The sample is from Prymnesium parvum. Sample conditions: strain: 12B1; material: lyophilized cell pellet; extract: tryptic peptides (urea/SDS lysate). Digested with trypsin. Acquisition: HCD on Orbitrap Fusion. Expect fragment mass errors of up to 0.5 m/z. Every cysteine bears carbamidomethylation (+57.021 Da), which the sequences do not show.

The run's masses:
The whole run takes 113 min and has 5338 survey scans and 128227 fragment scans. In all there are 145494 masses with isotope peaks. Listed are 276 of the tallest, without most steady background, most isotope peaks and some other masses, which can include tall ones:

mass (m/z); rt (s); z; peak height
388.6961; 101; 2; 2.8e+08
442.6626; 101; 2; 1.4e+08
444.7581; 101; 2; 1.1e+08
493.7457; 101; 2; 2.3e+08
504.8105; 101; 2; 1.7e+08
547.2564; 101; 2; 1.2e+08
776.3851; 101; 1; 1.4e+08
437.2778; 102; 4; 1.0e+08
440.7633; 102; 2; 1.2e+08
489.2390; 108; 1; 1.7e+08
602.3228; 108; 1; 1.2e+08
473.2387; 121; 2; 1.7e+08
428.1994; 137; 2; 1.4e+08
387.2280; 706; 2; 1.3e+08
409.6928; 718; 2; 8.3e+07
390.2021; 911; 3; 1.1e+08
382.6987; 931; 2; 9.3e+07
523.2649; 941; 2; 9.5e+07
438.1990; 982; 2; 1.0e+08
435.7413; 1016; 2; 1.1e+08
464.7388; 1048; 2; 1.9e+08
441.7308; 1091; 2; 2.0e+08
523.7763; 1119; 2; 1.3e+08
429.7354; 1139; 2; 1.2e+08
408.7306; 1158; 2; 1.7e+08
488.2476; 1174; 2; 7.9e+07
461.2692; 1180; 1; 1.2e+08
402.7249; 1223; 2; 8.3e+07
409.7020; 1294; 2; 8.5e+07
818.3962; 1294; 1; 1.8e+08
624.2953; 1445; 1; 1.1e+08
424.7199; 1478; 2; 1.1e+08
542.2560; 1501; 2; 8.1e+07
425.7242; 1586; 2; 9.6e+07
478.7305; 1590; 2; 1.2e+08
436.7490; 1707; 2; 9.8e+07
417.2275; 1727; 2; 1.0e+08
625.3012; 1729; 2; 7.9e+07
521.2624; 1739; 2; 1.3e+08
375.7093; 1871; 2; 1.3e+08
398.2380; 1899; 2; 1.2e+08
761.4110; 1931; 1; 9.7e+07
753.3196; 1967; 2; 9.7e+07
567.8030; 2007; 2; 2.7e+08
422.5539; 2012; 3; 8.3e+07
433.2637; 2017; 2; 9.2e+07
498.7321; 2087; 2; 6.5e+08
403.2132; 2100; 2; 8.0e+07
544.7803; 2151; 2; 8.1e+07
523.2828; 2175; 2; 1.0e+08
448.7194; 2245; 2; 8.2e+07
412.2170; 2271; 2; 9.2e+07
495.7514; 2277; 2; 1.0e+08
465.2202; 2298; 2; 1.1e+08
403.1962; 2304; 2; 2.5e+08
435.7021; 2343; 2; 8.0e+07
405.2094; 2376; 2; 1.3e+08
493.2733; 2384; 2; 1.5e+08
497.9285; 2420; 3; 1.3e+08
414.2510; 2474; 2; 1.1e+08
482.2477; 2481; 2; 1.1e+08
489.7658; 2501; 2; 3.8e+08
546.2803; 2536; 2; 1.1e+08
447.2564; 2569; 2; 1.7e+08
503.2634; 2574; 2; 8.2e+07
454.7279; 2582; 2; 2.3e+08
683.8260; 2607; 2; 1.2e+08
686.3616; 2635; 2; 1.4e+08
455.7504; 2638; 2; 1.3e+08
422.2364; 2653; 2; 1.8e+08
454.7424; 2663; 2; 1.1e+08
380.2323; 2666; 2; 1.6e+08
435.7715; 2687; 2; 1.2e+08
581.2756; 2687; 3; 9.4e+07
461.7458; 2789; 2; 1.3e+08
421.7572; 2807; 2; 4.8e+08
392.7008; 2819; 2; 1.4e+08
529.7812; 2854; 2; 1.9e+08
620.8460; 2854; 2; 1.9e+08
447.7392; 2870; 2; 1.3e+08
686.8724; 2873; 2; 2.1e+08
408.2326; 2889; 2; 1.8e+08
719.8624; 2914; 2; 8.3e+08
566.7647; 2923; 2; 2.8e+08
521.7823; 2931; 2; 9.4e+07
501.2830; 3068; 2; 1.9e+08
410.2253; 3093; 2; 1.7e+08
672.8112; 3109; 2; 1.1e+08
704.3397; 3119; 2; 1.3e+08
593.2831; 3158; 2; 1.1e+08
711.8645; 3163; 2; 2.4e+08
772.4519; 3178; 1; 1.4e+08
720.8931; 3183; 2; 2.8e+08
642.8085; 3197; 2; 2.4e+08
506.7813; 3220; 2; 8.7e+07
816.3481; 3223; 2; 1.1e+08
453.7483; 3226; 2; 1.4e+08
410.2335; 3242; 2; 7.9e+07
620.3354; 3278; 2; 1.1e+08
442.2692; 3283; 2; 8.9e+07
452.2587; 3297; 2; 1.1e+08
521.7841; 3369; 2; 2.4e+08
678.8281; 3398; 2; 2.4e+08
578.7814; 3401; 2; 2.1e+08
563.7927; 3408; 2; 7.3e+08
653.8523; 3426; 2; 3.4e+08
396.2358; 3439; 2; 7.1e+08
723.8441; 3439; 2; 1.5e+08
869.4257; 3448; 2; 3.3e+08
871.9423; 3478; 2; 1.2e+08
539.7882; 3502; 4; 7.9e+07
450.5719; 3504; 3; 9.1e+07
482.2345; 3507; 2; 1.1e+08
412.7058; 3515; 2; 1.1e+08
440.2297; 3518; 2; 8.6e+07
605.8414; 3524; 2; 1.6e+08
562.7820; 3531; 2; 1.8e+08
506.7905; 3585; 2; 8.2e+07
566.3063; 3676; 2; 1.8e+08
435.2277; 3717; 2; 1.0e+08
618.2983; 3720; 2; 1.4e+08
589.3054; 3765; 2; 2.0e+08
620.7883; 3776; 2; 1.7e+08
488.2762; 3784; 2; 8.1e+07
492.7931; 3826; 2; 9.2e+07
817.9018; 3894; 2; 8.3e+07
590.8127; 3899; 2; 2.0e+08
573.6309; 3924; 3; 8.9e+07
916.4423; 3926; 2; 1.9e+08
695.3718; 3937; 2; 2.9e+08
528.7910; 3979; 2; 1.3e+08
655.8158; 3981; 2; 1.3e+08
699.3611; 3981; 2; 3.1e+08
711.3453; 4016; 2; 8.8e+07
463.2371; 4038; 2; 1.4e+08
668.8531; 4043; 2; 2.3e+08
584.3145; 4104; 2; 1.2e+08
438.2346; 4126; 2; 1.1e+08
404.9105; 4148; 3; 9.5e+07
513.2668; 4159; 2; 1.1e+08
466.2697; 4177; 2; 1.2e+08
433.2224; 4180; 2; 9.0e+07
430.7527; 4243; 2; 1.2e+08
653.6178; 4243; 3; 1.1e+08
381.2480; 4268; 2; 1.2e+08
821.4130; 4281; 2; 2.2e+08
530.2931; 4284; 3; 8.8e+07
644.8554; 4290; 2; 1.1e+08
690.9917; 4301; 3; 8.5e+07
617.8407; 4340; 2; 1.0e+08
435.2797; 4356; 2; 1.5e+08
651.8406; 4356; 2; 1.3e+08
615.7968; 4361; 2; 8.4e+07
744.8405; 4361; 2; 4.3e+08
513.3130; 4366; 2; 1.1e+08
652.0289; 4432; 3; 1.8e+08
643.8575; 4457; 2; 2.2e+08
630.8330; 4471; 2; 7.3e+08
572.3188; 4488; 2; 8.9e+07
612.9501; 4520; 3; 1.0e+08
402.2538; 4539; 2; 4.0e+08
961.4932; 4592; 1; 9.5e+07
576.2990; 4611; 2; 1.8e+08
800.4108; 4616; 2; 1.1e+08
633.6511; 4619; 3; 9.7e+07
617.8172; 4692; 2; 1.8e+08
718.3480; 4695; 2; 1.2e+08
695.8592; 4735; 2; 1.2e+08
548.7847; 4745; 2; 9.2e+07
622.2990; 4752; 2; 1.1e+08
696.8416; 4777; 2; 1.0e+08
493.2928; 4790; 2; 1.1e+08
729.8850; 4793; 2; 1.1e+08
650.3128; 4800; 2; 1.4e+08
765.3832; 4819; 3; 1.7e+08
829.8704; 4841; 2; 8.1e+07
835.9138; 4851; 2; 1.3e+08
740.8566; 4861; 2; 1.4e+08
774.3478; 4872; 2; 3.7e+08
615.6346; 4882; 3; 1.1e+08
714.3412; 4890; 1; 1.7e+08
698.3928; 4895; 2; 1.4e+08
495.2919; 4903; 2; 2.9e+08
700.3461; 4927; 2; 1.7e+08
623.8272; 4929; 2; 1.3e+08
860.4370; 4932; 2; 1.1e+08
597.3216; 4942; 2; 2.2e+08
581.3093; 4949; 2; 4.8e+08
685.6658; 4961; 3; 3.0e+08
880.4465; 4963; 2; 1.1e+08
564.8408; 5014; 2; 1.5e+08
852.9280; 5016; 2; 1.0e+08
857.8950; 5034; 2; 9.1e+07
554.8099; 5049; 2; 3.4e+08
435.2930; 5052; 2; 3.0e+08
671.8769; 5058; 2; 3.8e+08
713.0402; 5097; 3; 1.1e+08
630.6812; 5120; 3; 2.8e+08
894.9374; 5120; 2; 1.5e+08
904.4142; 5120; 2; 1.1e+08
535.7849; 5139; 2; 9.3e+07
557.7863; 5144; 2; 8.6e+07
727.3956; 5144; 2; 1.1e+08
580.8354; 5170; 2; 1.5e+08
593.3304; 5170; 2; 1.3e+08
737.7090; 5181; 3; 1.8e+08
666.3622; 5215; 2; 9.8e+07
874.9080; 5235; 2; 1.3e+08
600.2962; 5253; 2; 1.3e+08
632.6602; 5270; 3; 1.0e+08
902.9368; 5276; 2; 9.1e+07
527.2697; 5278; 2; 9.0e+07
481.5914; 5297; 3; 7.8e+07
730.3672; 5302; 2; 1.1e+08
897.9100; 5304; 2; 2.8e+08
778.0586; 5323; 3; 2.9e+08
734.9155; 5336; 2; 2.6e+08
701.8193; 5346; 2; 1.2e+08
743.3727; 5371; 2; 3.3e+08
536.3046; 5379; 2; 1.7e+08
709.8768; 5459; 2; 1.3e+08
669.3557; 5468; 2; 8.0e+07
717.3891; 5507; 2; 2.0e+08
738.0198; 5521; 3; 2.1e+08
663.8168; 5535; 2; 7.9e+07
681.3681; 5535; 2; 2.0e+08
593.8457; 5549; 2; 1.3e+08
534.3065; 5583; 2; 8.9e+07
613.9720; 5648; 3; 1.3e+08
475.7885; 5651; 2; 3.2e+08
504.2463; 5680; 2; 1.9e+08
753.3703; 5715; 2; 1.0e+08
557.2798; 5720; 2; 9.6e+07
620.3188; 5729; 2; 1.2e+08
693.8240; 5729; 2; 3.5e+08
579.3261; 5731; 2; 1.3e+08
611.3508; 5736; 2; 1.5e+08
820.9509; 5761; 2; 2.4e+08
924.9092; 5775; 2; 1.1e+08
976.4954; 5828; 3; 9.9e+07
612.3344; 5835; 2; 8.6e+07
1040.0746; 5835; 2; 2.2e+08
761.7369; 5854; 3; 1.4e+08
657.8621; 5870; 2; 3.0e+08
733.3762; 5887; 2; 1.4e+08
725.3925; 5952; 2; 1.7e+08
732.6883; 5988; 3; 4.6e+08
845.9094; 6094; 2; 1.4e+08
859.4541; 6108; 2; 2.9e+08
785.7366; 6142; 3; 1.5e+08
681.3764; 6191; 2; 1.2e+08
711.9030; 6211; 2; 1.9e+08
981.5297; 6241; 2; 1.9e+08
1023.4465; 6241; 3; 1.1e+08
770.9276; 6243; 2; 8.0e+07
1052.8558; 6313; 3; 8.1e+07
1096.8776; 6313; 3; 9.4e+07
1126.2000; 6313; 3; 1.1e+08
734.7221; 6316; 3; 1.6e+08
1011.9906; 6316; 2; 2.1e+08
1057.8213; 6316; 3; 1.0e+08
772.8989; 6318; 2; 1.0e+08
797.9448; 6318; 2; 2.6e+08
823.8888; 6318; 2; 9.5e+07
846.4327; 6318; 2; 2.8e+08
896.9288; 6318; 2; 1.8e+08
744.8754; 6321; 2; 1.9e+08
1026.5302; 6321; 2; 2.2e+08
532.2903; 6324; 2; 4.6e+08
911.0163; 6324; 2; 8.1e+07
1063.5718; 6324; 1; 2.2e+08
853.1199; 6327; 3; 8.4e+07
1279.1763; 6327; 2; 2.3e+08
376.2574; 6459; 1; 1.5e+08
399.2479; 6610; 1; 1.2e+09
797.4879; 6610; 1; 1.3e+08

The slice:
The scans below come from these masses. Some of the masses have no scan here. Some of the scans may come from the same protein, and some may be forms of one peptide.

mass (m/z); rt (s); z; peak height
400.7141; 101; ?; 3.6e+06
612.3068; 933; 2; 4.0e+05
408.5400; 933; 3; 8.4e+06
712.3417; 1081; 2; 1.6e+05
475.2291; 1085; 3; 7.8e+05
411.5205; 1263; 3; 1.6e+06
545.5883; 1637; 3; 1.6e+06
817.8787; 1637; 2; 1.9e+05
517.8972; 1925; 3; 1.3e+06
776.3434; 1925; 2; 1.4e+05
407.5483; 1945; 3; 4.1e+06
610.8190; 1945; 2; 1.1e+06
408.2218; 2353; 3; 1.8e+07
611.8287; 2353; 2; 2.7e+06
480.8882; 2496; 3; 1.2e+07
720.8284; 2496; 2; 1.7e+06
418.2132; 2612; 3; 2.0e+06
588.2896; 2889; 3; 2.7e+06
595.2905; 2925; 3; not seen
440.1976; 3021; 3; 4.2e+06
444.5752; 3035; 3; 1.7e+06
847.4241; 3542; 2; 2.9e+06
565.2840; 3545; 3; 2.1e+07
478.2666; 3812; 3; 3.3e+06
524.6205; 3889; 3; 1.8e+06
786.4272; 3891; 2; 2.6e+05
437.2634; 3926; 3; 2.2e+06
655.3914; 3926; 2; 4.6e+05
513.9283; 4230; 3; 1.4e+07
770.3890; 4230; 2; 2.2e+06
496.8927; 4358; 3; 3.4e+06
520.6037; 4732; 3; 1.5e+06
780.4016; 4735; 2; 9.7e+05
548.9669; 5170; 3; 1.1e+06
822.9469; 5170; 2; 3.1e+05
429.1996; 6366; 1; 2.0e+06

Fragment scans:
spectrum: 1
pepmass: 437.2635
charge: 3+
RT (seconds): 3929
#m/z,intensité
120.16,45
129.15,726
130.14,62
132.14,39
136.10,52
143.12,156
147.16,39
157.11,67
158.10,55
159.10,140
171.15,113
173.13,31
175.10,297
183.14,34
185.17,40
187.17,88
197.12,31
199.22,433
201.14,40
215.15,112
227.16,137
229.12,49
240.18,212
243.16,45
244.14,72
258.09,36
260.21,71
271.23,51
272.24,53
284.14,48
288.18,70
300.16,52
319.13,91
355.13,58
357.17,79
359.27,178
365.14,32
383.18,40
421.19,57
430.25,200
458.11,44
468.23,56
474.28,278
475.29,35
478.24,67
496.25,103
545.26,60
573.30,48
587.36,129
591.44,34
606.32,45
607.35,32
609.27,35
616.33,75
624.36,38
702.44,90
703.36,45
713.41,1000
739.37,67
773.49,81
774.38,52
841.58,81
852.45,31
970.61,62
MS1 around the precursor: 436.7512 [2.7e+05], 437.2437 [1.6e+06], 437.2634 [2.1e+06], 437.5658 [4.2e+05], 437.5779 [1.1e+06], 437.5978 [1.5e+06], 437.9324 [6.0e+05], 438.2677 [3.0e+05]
Interpretation: LLLEKPADALAR
Confidence: 0.99
Source protein: Uncharacterized protein (AB1Y20_012889, A0AB34IJP6)
Labelled peaks:
175.10,y1 +R
359.27,y3 +LA
430.25,y4 +A
545.26,y5 +D
616.33,y6 +A
713.41,y7 +P
357.17,y7++
841.58,y8 +K
421.19,y8++
970.61,y9 +E
227.16,b2 +LL
157.11,y1-H2O
229.12,y2-NH3
199.22,a2

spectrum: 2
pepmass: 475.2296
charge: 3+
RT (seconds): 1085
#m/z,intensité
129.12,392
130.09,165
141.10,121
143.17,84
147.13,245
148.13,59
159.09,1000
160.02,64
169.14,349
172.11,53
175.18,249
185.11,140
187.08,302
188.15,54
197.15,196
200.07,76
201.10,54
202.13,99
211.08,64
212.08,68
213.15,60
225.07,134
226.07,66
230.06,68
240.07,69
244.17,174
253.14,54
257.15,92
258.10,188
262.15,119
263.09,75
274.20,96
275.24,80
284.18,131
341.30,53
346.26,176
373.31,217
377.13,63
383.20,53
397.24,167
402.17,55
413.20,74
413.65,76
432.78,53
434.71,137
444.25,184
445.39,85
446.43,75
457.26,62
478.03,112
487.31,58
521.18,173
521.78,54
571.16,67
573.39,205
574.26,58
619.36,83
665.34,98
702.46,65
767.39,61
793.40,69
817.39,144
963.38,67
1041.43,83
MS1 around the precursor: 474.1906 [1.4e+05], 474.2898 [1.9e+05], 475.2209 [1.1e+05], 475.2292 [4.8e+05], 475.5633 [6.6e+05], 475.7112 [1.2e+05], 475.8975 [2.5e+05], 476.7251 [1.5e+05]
Interpretation: DAPVSHDEQVAQK
Confidence: 0.99
Source protein: Glutamine-dependent NAD(+) synthetase (AB1Y20_022851, A0AB34JEL2)
Labelled peaks:
147.13,y1 +K
346.26,y3 +AQ
573.39,y5 +QV
702.46,y6 +E
817.39,y7 +D
478.03,y8++ +H
1041.43,y9 +S
521.18,y9++
619.36,y11++ +PV
187.08,b2 +DA
284.18,b3 +P
383.20,b4 +V
129.12,y1-H2O
257.15,y2-H2O
258.10,y2-NH3
169.14,b2-H2O
159.09,a2
574.26,y5 M+1

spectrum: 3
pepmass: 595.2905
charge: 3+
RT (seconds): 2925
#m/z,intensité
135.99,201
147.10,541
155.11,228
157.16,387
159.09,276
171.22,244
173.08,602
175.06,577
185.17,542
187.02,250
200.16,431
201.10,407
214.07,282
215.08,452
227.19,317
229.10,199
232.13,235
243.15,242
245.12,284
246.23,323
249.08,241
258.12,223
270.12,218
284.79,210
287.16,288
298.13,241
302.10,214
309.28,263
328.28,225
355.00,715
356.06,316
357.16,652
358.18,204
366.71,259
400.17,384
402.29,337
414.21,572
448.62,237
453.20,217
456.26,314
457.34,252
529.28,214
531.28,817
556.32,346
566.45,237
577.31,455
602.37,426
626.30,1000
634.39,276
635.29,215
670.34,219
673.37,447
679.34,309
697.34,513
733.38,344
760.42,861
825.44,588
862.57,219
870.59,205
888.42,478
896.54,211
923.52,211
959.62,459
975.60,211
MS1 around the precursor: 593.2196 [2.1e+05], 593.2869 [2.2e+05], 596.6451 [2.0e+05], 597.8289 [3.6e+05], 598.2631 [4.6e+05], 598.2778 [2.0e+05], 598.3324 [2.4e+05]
Interpretation: GRADPEAQAQSAAEVAGR
Confidence: 0.99
Source protein: 3-deoxy-7-phosphoheptulonate synthase (AB1Y20_003463, A0AB34JE75)
Labelled peaks:
175.06,y1 +R
232.13,y2 +G
402.29,y4 +VA
531.28,y5 +E
602.37,y6 +A
673.37,y7 +A
760.42,y8 +S
888.42,y9 +Q
959.62,y10 +A
400.17,b4
249.08,b5++ +P
626.30,b6 +E
697.34,b7 +A
825.44,b8 +Q
896.54,b9 +A
448.62,b9++
556.32,b11++ +QS
157.16,y1-H2O
679.34,b7-H2O
214.07,b2 or y2-H2O

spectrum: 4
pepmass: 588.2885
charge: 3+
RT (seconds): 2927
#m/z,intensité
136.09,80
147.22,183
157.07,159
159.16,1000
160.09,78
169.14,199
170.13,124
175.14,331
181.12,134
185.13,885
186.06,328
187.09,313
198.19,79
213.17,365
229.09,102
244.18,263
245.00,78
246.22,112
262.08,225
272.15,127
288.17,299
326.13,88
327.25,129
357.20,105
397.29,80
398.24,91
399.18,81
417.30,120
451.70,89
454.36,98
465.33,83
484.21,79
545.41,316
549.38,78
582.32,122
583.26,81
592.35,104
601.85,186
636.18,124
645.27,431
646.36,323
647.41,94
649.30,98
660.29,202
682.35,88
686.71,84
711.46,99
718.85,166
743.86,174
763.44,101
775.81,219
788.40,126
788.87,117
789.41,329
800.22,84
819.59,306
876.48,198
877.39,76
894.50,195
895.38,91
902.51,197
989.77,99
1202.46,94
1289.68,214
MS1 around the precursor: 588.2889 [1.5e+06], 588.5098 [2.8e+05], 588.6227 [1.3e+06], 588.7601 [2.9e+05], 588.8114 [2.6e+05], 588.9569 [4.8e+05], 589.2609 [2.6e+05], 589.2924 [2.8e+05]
Interpretation: VLNM[+15.9949]SGNEIEDKELR
Confidence: 0.99
Source protein: Uncharacterized protein (AB1Y20_004064, A0AB34J6S8)
Labelled peaks:
175.14,y1 +R
288.17,y2 +L
417.30,y3 +E
545.41,y4 +K
660.29,y5 +D
789.41,y6 +E
902.51,y7 +I
451.70,y7++
601.85,y10++ +GNE
1289.68,y11 +S
645.27,y11++
718.85,y12++ +M[+15.9949]
775.81,y13++ +N
213.17,b2 +VL
327.25,b3 +N
157.07,y1-H2O
549.38,y14-H2O+++
185.13,a2
582.32,precursor-H2O+++

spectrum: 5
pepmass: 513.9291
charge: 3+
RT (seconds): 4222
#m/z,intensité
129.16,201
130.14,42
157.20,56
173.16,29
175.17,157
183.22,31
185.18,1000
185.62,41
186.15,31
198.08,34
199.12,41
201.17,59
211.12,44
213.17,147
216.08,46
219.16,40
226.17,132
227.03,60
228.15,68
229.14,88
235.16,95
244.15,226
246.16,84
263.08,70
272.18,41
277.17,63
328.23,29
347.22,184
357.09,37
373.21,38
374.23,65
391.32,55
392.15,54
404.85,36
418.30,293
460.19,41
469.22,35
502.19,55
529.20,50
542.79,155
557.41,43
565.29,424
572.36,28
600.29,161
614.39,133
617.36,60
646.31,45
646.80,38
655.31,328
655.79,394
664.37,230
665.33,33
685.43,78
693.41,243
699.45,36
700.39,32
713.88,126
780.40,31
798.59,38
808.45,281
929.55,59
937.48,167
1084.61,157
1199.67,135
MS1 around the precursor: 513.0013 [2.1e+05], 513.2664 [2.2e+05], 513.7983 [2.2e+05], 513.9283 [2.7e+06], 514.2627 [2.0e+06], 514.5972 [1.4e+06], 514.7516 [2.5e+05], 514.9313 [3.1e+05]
Interpretation: LVQDFEDKFATAR
Confidence: 0.99
Source protein: Large ribosomal subunit protein uL4c (AB1Y20_008001, A0AB34IV52)
Labelled peaks:
175.17,y1 +R
246.16,y2 +A
347.22,y3 +T
418.30,y4 +A
565.29,y5 +F
693.41,y6 +K
808.45,y7 +D
404.85,y7++
937.48,y8 +E
469.22,y8++
1084.61,y9 +F
542.79,y9++
1199.67,y10 +D
600.29,y10++
664.37,y11++ +Q
713.88,y12++ +V
213.17,b2 +LV
157.20,y1-H2O
228.15,y2-H2O
229.14,y2-NH3
655.31,y11-H2O++
185.18,a2
226.17,y6-H2O+++ or y6-NH3+++

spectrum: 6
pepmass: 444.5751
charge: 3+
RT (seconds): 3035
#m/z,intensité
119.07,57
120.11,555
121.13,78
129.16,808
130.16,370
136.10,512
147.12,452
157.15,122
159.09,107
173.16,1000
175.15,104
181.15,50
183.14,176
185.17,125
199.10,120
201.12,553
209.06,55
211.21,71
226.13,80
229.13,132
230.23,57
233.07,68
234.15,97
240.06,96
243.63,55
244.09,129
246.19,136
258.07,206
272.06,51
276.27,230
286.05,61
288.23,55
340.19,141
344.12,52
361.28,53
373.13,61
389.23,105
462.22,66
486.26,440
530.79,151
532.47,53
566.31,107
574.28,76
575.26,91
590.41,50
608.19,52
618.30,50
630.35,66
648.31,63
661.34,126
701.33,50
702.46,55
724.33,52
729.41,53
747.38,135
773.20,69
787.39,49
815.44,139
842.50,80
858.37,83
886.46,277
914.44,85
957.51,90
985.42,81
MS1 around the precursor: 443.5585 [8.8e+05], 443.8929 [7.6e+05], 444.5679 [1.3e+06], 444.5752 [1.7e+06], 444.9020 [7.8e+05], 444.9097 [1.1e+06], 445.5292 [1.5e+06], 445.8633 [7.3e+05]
Interpretation: VENFKEVPLEK
Confidence: 0.99
Source protein: HP domain-containing protein (AB1Y20_017897, A0AB34JQ23)
Labelled peaks:
147.12,y1 +K
276.27,y2 +E
389.23,y3 +L
486.26,y4 +P
243.63,y4++
842.50,y7 +KEV
229.13,b2 +VE
618.30,b5 +NFK
747.38,b6 +E
129.16,y1-H2O
258.07,y2-H2O
211.21,b2-H2O
729.41,b6-H2O
201.12,a2
462.22,a4
120.11,immonium F

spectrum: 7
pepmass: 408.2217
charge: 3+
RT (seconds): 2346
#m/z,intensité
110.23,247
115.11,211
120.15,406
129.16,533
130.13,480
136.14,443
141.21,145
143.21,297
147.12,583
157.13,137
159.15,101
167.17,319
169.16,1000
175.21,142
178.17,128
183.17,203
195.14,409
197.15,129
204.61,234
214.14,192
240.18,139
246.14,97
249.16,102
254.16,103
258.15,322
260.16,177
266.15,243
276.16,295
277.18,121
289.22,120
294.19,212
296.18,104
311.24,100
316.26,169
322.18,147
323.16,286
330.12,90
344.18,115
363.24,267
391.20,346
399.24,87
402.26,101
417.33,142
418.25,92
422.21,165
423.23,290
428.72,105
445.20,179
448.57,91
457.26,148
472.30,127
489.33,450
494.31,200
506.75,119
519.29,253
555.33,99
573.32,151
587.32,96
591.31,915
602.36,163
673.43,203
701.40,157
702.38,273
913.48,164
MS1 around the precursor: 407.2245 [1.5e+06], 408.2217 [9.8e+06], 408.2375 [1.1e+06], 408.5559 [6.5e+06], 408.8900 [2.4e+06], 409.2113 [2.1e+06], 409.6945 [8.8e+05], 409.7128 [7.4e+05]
Interpretation: LPVGHQPAFEK
Confidence: 0.99
Source protein: CSD domain-containing protein (AB1Y20_000256, A0AB34K7L4)
Labelled peaks:
147.12,y1 +K
276.16,y2 +E
423.23,y3 +F
494.31,y4 +A
591.31,y5 +P
296.18,y5++
428.72,y7++ +HQ
913.48,y8 +G
457.26,y8++
506.75,y9++ +V
555.33,y10++ +P
129.16,y1-H2O
183.17,a2
110.23,immonium H
120.15,immonium F

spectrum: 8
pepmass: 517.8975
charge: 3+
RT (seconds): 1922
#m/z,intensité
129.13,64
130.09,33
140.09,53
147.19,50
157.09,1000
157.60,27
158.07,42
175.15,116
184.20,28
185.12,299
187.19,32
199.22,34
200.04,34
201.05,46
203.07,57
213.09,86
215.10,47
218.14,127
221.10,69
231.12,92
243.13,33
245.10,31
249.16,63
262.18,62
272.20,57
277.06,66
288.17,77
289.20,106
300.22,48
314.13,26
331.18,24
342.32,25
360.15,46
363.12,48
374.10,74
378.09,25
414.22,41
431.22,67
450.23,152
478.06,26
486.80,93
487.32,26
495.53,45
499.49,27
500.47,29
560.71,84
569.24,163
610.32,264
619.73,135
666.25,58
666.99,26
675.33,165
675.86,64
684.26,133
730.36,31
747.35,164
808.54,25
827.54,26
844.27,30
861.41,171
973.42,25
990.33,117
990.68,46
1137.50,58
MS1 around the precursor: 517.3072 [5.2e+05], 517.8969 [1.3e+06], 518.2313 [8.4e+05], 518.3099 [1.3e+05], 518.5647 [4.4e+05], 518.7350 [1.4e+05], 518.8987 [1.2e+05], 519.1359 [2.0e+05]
Interpretation: AIETFENHCSTSR
Confidence: 0.99
Source protein: KIF-binding protein (AB1Y20_009454, A0AB34K467)
Labelled peaks:
175.15,y1 +R
262.18,y2 +S
450.23,y4 +ST
610.32,y5 +C
747.35,y6 +H
861.41,y7 +N
431.22,y7++
990.33,y8 +E
1137.50,y9 +F
569.24,y9++
619.73,y10++ +T
684.26,y11++ +E
185.12,b2 +AI
314.13,b3 +E
730.36,y6-NH3
973.42,y8-NH3
486.80,y8-H2O++
675.33,y11-H2O++
157.09,y1-H2O or a2
560.71,y9-NH3++ or y9-H2O++

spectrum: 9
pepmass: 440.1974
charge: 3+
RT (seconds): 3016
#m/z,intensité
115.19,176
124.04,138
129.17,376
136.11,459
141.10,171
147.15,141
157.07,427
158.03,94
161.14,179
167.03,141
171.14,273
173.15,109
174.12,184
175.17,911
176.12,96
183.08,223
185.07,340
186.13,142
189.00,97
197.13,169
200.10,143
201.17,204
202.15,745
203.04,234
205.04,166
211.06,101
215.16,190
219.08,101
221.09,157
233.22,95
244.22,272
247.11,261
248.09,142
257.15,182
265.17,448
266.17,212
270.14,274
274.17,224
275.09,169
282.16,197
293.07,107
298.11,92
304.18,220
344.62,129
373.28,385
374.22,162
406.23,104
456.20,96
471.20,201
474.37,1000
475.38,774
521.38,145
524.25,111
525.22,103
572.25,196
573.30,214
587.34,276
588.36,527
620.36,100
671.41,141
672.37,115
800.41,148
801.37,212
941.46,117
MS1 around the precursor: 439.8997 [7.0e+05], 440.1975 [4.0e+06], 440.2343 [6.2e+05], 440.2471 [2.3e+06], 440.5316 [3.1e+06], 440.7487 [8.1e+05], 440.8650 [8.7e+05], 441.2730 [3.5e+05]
Interpretation: KYSGASGSGM[+15.9949]AMR
Confidence: 0.40
Lower-ranked matches: KYSGASGSGMAM[+15.9949]R 0.35
Source protein: Uncharacterized protein (AB1Y20_002635, A0AB34J939), if the peptide is right
Labelled peaks under the best match:
175.17,y1 +R
524.25,y4 +M[+15.9949]AM
157.07,y1-H2O
274.17,b2-H2O
136.11,immonium Y

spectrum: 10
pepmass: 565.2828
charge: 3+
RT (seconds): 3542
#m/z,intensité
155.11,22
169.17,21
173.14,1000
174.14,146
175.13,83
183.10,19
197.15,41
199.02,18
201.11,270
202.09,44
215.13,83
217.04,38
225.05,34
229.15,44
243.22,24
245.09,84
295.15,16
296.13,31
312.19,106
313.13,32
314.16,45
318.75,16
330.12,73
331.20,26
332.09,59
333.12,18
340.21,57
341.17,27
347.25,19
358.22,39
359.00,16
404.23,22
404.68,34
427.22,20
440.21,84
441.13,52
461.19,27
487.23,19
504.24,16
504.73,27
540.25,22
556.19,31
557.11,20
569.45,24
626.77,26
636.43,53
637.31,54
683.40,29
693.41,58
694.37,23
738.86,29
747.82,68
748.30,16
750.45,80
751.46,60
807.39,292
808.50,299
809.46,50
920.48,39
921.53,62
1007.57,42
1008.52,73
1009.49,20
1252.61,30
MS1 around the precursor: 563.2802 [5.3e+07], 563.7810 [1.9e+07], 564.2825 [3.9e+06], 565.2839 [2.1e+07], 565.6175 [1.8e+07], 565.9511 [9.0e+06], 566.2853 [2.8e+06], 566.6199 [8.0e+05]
Interpretation: TVELDESLGGGPVQHR
Confidence: 0.99
Source protein: HP domain-containing protein (AB1Y20_017897, A0AB34JQ23)
Labelled peaks:
175.13,y1 +R
312.19,y2 +H
440.21,y3 +Q
636.43,y5 +PV
693.41,y6 +G
750.45,y7 +G
807.39,y8 +G
404.23,y8++
920.48,y9 +L
1007.57,y10 +S
201.11,b2 +TV
330.12,b3 +E
540.25,b5-H2O
173.14,a2
694.37,y6 M+1

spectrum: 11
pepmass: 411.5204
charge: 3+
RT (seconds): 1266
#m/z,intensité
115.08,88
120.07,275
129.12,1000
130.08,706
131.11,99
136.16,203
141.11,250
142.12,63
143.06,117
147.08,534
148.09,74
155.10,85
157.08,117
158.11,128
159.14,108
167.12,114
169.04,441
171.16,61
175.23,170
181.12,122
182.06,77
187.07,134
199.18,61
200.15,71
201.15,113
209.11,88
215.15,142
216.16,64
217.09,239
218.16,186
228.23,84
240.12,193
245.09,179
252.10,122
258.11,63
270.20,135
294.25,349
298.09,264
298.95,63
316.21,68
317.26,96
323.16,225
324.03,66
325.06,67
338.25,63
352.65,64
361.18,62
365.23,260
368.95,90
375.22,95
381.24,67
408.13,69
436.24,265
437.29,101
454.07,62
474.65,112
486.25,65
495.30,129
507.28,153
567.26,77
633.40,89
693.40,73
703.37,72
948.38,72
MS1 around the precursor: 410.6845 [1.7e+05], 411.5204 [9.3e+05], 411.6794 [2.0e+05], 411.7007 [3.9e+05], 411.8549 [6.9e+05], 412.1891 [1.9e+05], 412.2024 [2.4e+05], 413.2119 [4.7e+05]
Interpretation: EGVDEAHNYAK
Confidence: 0.99
Source protein: glutamine--tRNA ligase (AB1Y20_008785, A0AB34ITD5)
Labelled peaks:
147.08,y1 +K
381.24,y3 +YA
495.30,y4 +N
703.37,y6 +AH
474.65,y8++ +DE
187.07,b2 +EG
129.12,y1-H2O
200.15,y2-H2O
169.04,b2-H2O
258.11,a3
201.15,y2-NH3 or b4++
136.16,immonium Y

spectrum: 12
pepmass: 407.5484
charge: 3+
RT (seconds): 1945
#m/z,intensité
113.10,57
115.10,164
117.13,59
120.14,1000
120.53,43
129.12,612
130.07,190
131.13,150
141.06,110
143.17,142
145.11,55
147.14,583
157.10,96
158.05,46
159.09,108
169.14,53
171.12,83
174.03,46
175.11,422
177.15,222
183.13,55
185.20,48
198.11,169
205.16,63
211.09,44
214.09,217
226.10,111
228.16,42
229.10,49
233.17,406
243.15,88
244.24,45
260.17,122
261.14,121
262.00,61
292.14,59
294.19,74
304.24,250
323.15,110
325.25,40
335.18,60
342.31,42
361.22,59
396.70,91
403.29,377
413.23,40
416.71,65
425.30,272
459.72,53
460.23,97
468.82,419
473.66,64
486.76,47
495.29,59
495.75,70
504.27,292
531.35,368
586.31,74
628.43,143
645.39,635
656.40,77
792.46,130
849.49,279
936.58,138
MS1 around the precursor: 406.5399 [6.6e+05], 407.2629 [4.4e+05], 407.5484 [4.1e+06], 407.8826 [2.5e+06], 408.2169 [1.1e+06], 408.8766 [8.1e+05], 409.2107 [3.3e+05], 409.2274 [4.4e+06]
Interpretation: GGVASGFNKVER
Confidence: 0.99
Source protein: HP domain-containing protein (AB1Y20_017897, A0AB34JQ23)
Labelled peaks:
175.11,y1 +R
304.24,y2 +E
403.29,y3 +V
531.35,y4 +K
645.39,y5 +N
323.15,y5++
792.46,y6 +F
396.70,y6++
849.49,y7 +G
425.30,y7++
936.58,y8 +S
468.82,y8++
504.27,y9++ +A
115.10,b2 +GG
214.09,b3 +V
143.17,b4++ +A
157.10,y1-H2O
628.43,y5-NH3
495.29,y9-H2O++
460.23,y8-NH3++ or y8-H2O++
120.14,immonium F

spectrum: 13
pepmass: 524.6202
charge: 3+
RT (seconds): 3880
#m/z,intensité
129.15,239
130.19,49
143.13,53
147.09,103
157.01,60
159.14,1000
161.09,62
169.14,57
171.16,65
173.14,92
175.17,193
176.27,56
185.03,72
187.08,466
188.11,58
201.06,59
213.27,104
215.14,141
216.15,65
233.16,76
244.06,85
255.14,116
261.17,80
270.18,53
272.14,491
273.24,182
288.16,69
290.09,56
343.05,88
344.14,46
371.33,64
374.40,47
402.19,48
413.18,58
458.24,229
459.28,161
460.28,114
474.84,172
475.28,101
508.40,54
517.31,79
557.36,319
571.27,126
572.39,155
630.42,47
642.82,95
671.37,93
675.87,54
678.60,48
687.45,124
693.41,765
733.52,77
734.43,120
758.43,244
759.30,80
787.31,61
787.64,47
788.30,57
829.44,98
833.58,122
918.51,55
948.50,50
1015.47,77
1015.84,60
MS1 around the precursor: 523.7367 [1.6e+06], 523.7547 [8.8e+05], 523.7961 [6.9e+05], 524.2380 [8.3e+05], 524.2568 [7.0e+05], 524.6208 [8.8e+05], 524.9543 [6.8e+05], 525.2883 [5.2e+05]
Interpretation: SVTLRPEMTPTLAR
Confidence: 0.99
Source protein: histidine--tRNA ligase (AB1Y20_017612, A0AB34JPY8)
Labelled peaks:
175.17,y1 +R
918.51,y8
642.82,y11++ +LRP
693.41,y12++ +T
187.08,b2 +SV
288.16,b3 +T
458.24,b8++
169.14,b2-H2O
159.14,a2
557.36,y5 or b5

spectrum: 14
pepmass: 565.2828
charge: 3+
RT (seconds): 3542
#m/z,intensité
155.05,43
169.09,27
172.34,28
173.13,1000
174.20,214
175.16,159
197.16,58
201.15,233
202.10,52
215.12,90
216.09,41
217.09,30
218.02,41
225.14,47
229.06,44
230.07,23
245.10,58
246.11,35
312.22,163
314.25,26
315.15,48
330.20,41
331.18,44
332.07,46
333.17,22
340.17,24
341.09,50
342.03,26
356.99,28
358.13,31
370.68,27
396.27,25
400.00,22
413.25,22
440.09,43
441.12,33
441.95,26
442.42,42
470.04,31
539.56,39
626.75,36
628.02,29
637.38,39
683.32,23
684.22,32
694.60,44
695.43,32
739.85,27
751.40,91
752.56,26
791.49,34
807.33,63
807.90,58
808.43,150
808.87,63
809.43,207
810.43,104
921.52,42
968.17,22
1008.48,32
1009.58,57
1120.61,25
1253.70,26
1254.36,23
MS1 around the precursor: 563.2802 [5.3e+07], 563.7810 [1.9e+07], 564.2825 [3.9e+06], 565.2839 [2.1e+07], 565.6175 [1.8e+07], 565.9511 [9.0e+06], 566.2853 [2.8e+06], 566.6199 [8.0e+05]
The same precursor as scan 10 and at about the same time. Shared peaks include scan 10's b2, b3, y2 and y8.
Interpretation: TVELDESLGGGPVQHR
Confidence: 0.85
Source protein: HP domain-containing protein (AB1Y20_017897, A0AB34JQ23)
Labelled peaks:
312.22,y2 +HR
807.33,y8
201.15,b2 +TV
330.20,b3 +E
628.02,b13++
751.40,b15-H2O++
173.13,a2

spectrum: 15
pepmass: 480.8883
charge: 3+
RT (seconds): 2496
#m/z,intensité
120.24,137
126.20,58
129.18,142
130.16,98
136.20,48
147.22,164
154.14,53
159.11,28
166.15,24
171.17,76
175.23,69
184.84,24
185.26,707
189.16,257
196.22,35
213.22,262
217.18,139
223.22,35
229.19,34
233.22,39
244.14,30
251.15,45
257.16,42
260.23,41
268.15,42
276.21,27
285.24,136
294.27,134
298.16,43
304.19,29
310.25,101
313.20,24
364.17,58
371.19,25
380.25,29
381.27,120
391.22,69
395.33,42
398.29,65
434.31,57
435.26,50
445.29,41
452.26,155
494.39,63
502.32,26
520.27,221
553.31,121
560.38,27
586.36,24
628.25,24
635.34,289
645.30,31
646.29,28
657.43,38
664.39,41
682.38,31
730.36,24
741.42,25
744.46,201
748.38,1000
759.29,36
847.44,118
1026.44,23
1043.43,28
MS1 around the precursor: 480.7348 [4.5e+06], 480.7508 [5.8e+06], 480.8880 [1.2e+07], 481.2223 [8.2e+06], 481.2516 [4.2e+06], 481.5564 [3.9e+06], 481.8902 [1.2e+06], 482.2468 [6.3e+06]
Interpretation: LFHCSNETGTFK
Confidence: 0.99
Source protein: HP domain-containing protein (AB1Y20_017897, A0AB34JQ23)
Labelled peaks:
147.22,y1 +K
294.27,y2 +F
395.33,y3 +T
452.26,y4 +G
553.31,y5 +T
682.38,y6 +E
1043.43,y9 +CSN
398.29,b3 +LFH
645.30,b5 +CS
759.29,b6 +N
129.18,y1-H2O
276.21,y2-H2O
434.31,y4-H2O
1026.44,y9-NH3
381.27,b3-NH3
741.42,b6-H2O
233.22,a2
120.24,immonium F

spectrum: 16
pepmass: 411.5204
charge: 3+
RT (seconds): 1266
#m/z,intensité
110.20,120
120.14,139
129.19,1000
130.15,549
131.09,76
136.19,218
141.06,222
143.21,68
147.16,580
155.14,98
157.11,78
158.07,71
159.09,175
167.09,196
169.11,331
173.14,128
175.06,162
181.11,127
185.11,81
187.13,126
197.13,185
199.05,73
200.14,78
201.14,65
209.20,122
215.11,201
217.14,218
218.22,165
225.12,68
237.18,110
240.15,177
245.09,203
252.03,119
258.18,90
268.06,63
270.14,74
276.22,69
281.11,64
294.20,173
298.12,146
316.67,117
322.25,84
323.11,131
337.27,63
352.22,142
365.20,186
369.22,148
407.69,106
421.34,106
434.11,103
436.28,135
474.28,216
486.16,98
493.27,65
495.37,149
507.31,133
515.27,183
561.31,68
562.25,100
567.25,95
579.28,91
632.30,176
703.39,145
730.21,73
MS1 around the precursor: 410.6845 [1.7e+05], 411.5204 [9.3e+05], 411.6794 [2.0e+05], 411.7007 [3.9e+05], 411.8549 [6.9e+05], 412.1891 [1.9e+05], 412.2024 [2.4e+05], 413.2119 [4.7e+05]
Same precursor as scan 11 and at about the same time. Shared peaks include scan 11's b2, y1, y4, y6 and y8++.
Interpretation: EGVDEAHNYAK
Confidence: 0.99
Source protein: glutamine--tRNA ligase (AB1Y20_008785, A0AB34ITD5)
Labelled peaks:
147.16,y1 +K
218.22,y2 +A
495.37,y4 +NY
632.30,y5 +H
703.39,y6 +A
352.22,y6++
474.28,y8++ +DE
187.13,b2 +EG
129.19,y1-H2O
200.14,y2-H2O
169.11,b2-H2O
159.09,a2
258.18,a3
316.67,y5++ or y8+++
110.20,immonium H
136.19,immonium Y

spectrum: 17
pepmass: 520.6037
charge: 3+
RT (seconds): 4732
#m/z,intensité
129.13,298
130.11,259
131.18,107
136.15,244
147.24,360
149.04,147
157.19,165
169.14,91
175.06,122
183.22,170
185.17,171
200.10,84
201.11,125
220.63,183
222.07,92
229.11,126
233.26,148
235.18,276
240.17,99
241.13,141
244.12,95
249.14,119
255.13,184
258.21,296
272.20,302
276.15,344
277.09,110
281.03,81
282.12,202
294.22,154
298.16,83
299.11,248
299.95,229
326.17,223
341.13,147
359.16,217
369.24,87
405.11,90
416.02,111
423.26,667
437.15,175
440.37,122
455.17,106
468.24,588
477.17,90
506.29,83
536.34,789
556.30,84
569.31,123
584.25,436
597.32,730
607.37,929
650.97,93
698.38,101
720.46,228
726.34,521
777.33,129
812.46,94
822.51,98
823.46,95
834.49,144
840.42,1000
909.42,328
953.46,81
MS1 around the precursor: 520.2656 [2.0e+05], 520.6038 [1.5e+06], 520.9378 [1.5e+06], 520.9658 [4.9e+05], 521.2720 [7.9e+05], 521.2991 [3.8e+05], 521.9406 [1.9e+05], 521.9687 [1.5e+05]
Interpretation: DRPVEENLALFEK
Confidence: 0.99
Source protein: glutamine--tRNA ligase (AB1Y20_008785, A0AB34ITD5)
Labelled peaks:
147.24,y1 +K
276.15,y2 +E
423.26,y3 +F
536.34,y4 +L
607.37,y5 +A
720.46,y6 +L
834.49,y7 +N
272.20,b2 +DR
369.24,b3 +P
185.17,b3++
468.24,b4 +V
597.32,b5 +E
726.34,b6 +E
840.42,b7 +N
953.46,b8 +L
477.17,b8++
129.13,y1-H2O
258.21,y2-H2O
255.13,b2-NH3
244.12,a2
341.13,a3
569.31,b10++ or a5

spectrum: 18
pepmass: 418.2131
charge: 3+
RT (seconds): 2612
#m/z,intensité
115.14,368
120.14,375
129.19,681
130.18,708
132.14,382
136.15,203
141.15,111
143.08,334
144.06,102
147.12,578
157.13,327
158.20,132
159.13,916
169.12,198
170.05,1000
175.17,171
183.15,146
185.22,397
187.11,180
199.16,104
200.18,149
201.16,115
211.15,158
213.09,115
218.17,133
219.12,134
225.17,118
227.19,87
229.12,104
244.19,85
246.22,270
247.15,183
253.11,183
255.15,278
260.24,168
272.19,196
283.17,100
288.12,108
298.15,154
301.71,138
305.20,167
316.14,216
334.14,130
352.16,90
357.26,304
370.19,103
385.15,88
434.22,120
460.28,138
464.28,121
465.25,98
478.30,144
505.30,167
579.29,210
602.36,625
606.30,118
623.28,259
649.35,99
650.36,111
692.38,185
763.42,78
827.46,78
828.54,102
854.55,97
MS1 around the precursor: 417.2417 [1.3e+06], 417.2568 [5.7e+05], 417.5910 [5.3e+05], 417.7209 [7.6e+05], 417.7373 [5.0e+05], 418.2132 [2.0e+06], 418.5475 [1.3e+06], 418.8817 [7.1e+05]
Interpretation: WLVDHPAESAK
Confidence: 0.99
Source protein: Uroporphyrinogen decarboxylase (AB1Y20_015118, A0AB34JZU2)
Labelled peaks:
147.12,y1 +K
218.17,y2 +A
305.20,y3 +S
434.22,y4 +E
505.30,y5 +A
253.11,y5++
602.36,y6 +P
301.71,y6++
370.19,y7++ +H
854.55,y8 +D
129.19,y1-H2O
288.12,y3-NH3
272.19,a2
200.18,y2-H2O or b3++
159.13,immonium W

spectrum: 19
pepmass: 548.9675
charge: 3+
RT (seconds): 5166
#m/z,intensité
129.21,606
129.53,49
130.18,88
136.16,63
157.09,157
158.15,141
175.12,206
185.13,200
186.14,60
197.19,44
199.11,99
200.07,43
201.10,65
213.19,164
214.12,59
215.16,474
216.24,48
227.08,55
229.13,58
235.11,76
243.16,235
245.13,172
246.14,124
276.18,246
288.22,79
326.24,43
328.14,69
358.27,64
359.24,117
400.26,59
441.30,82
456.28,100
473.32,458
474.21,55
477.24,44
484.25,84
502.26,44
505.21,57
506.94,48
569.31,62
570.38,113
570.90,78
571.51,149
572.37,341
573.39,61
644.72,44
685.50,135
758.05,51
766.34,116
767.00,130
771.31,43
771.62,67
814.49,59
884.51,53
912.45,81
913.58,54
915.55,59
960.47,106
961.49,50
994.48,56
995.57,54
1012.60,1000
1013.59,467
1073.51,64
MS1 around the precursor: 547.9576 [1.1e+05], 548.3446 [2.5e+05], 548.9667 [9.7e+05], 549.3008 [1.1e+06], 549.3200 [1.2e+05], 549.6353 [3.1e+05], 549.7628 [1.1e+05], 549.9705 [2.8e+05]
Interpretation: IEDFKPTELVNIAR
Confidence: 0.99
Source protein: Uncharacterized protein (AB1Y20_007314, A0AB34IUG3)
Labelled peaks:
175.12,y1 +R
246.14,y2 +A
359.24,y3 +I
473.32,y4 +N
572.37,y5 +V
685.50,y6 +L
814.49,y7 +E
915.55,y8 +T
1012.60,y9 +P
506.94,y9++
570.90,y10++ +K
766.34,y13++ +EDF
243.16,b2 +IE
358.27,b3 +D
505.21,b4 +F
960.47,b8
1073.51,b9 +L
157.09,y1-H2O
229.13,y2-NH3
456.28,y4-NH3
215.16,a2
477.24,a4
474.21,y4 M+1
573.39,y5 M+1
961.49,b8 M+1
1013.59,y9 M+1

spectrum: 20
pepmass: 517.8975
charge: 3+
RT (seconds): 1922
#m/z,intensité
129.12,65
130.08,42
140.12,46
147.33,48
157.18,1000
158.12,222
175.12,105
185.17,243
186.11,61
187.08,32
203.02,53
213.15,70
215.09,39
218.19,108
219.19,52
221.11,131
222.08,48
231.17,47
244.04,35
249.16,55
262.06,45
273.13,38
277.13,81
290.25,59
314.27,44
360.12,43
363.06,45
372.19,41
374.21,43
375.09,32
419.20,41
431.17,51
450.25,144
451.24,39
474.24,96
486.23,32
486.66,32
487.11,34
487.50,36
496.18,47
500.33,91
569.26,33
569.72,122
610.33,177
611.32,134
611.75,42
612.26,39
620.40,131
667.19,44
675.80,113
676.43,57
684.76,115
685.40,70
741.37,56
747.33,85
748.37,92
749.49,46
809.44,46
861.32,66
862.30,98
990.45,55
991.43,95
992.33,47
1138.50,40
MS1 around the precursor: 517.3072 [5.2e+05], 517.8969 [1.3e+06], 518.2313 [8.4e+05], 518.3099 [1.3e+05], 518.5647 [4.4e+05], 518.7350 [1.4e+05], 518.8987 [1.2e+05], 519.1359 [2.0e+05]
Same precursor as scan 8 and at about the same time. Shared peaks include that scan's y4, y5, y6, y7, y7++, y8, y9++ and y11++.
Interpretation: AIETFENHCSTSR
Confidence: 0.99
Source protein: KIF-binding protein (AB1Y20_009454, A0AB34K467)
Labelled peaks:
175.12,y1 +R
450.25,y4 +STS
610.33,y5 +C
747.33,y6 +H
861.32,y7 +N
431.17,y7++
990.45,y8 +E
569.72,y9++ +F
684.76,y11++ +ET
185.17,b2 +AI
314.27,b3 +E
157.18,a2
451.24,y4 M+1

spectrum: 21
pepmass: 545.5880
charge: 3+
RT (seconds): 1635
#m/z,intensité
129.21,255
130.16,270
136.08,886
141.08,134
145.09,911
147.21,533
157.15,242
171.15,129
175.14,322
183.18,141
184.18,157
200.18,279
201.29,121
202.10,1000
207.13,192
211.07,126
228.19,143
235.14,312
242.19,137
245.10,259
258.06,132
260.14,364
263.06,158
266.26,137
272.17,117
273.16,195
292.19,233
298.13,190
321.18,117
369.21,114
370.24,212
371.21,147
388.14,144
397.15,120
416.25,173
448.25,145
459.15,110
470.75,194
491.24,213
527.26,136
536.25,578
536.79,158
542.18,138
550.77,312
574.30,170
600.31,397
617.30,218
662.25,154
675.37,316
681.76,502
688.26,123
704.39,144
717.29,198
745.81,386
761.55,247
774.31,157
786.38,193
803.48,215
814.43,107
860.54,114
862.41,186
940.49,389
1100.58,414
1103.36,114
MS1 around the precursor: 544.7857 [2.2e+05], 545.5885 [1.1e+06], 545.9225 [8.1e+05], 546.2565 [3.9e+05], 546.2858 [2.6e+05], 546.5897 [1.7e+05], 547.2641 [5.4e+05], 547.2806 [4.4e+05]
Interpretation: SGGAYVCHQTGEQIK
Confidence: 0.99
Source protein: glutamine--tRNA ligase (AB1Y20_008785, A0AB34ITD5)
Labelled peaks:
147.21,y1 +K
260.14,y2 +I
388.14,y3 +Q
574.30,y5 +GE
675.37,y6 +T
803.48,y7 +Q
940.49,y8 +H
470.75,y8++
1100.58,y9 +C
550.77,y9++
600.31,y10++ +V
681.76,y11++ +Y
717.29,y12++ +A
745.81,y13++ +G
774.31,y14++ +G
145.09,b2 +SG
202.10,b3 +G
273.16,b4 +A
688.26,b13++
242.19,y2-H2O
370.24,y3-H2O
786.38,y7-NH3
184.18,b3-H2O
245.10,a4
136.08,immonium Y

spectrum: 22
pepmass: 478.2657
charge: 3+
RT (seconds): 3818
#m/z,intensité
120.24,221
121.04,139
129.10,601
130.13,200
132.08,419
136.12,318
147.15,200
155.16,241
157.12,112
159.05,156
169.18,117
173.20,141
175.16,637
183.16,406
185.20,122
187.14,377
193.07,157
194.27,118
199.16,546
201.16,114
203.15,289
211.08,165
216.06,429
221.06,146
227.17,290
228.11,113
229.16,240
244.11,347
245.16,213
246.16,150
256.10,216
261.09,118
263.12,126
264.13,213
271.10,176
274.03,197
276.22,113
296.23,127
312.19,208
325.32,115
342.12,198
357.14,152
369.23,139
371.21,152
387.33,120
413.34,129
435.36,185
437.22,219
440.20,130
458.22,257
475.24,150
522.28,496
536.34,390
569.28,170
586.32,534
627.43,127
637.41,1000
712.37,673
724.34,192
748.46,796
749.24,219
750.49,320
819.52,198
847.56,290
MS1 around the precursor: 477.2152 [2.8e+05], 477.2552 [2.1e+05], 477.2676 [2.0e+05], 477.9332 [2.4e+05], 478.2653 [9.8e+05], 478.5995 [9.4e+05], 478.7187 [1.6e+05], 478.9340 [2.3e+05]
Interpretation: DLTGAKFGGALNLR
Confidence: 0.90
Lower-ranked matches: TKGGNQPLTTFLR 0.05
Source protein: Potassium channel tetramerisation-type BTB domain-containing protein (AB1Y20_011853, A0AB34IK35)
Labelled peaks under the best match:
175.16,y1 +R
229.16,b2 +DL
458.22,b5 +TGA
157.12,y1-H2O
312.19,b3-H2O
369.23,b4-H2O
201.16,a2
440.20,b5-H2O or y13+++
569.28,b6-NH3 or y5-NH3
586.32,b6 or y5
847.56,y8 or b9
120.24,immonium F

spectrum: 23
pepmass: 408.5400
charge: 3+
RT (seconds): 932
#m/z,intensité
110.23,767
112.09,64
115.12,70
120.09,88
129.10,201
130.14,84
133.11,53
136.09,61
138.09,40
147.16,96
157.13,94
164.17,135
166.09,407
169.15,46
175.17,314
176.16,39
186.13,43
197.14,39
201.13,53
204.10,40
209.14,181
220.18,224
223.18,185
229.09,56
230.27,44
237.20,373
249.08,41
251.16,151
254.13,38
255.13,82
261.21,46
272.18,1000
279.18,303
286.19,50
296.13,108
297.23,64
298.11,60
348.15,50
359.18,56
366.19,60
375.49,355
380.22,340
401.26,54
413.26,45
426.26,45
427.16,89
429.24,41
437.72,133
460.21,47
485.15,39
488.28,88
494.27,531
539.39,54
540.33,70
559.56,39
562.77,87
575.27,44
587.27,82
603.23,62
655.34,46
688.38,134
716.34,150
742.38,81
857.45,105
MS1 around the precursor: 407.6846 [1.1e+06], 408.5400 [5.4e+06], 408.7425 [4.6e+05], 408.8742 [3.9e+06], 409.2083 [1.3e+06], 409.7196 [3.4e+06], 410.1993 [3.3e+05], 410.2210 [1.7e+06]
Interpretation: VHLDSDREPR
Confidence: 0.99
Source protein: HP domain-containing protein (AB1Y20_017897, A0AB34JQ23)
Labelled peaks:
175.17,y1 +R
272.18,y2 +P
401.26,y3 +E
279.18,y4++ +R
380.22,y6++ +SD
437.72,y7++ +D
494.27,y8++ +L
562.77,y9++ +H
237.20,b2 +VH
157.13,y1-H2O
255.13,y2-NH3
539.39,y4-H2O
540.33,y4-NH3
742.38,y6-NH3
857.45,y7-NH3
209.14,a2
110.23,immonium H

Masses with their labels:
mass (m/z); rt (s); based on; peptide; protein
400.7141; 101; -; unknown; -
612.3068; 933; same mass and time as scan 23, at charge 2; VHLDSDREPR; HP domain-containing protein (A0AB34JQ23)
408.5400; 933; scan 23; VHLDSDREPR; HP domain-containing protein (A0AB34JQ23)
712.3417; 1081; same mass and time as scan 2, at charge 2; DAPVSHDEQVAQK; Glutamine-dependent NAD(+) synthetase (A0AB34JEL2)
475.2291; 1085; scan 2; DAPVSHDEQVAQK; Glutamine-dependent NAD(+) synthetase (A0AB34JEL2)
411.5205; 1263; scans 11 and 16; EGVDEAHNYAK; glutamine--tRNA ligase (A0AB34ITD5)
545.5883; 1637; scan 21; SGGAYVCHQTGEQIK; glutamine--tRNA ligase (A0AB34ITD5)
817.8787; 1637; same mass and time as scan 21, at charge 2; SGGAYVCHQTGEQIK; glutamine--tRNA ligase (A0AB34ITD5)
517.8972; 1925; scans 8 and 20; AIETFENHCSTSR; KIF-binding protein (A0AB34K467)
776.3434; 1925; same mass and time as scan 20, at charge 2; AIETFENHCSTSR; KIF-binding protein (A0AB34K467)
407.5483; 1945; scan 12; GGVASGFNKVER; HP domain-containing protein (A0AB34JQ23)
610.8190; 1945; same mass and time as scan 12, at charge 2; GGVASGFNKVER; HP domain-containing protein (A0AB34JQ23)
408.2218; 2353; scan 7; LPVGHQPAFEK; CSD domain-containing protein (A0AB34K7L4)
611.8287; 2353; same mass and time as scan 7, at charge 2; LPVGHQPAFEK; CSD domain-containing protein (A0AB34K7L4)
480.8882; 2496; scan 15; LFHCSNETGTFK; HP domain-containing protein (A0AB34JQ23)
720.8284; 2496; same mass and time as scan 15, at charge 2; LFHCSNETGTFK; HP domain-containing protein (A0AB34JQ23)
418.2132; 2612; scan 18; WLVDHPAESAK; Uroporphyrinogen decarboxylase (A0AB34JZU2)
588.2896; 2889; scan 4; VLNM[+15.9949]SGNEIEDKELR; Uncharacterized protein (A0AB34J6S8)
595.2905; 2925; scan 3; GRADPEAQAQSAAEVAGR; 3-deoxy-7-phosphoheptulonate synthase (A0AB34JE75)
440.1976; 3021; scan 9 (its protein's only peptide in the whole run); KYSGASGSGM[+15.9949]AMR (only a guess); Uncharacterized protein (A0AB34J939), if the peptide is right (rests on one peptide)
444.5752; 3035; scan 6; VENFKEVPLEK; HP domain-containing protein (A0AB34JQ23)
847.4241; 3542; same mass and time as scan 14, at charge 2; TVELDESLGGGPVQHR; HP domain-containing protein (A0AB34JQ23)
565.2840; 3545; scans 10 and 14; TVELDESLGGGPVQHR; HP domain-containing protein (A0AB34JQ23)
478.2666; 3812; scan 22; DLTGAKFGGALNLR; Potassium channel tetramerisation-type BTB domain-containing protein (A0AB34IK35)
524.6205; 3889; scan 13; SVTLRPEMTPTLAR; histidine--tRNA ligase (A0AB34JPY8)
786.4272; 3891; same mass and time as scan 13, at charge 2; SVTLRPEMTPTLAR; histidine--tRNA ligase (A0AB34JPY8)
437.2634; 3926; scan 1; LLLEKPADALAR; Uncharacterized protein (A0AB34IJP6)
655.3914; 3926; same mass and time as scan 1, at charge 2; LLLEKPADALAR; Uncharacterized protein (A0AB34IJP6)
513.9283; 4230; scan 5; LVQDFEDKFATAR; Large ribosomal subunit protein uL4c (A0AB34IV52)
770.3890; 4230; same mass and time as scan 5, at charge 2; LVQDFEDKFATAR; Large ribosomal subunit protein uL4c (A0AB34IV52)
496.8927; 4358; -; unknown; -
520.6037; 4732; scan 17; DRPVEENLALFEK; glutamine--tRNA ligase (A0AB34ITD5)
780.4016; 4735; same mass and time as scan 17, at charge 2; DRPVEENLALFEK; glutamine--tRNA ligase (A0AB34ITD5)
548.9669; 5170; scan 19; IEDFKPTELVNIAR; Uncharacterized protein (A0AB34IUG3)
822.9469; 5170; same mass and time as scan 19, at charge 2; IEDFKPTELVNIAR; Uncharacterized protein (A0AB34IUG3)
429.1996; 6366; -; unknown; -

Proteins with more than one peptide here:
- Scans 6, 10, 12, 14, 15 and 23: 5 peptides of HP domain-containing protein (AB1Y20_017897, A0AB34JQ23). These scans cover residues 96-111, 133-144, 414-424 and 625-646 of its 837 residues.
- Scans 11, 16, 17 and 21: 3 peptides of glutamine--tRNA ligase (AB1Y20_008785, A0AB34ITD5). These scans cover residues 111-121, 227-241 and 270-282 of its 702 residues.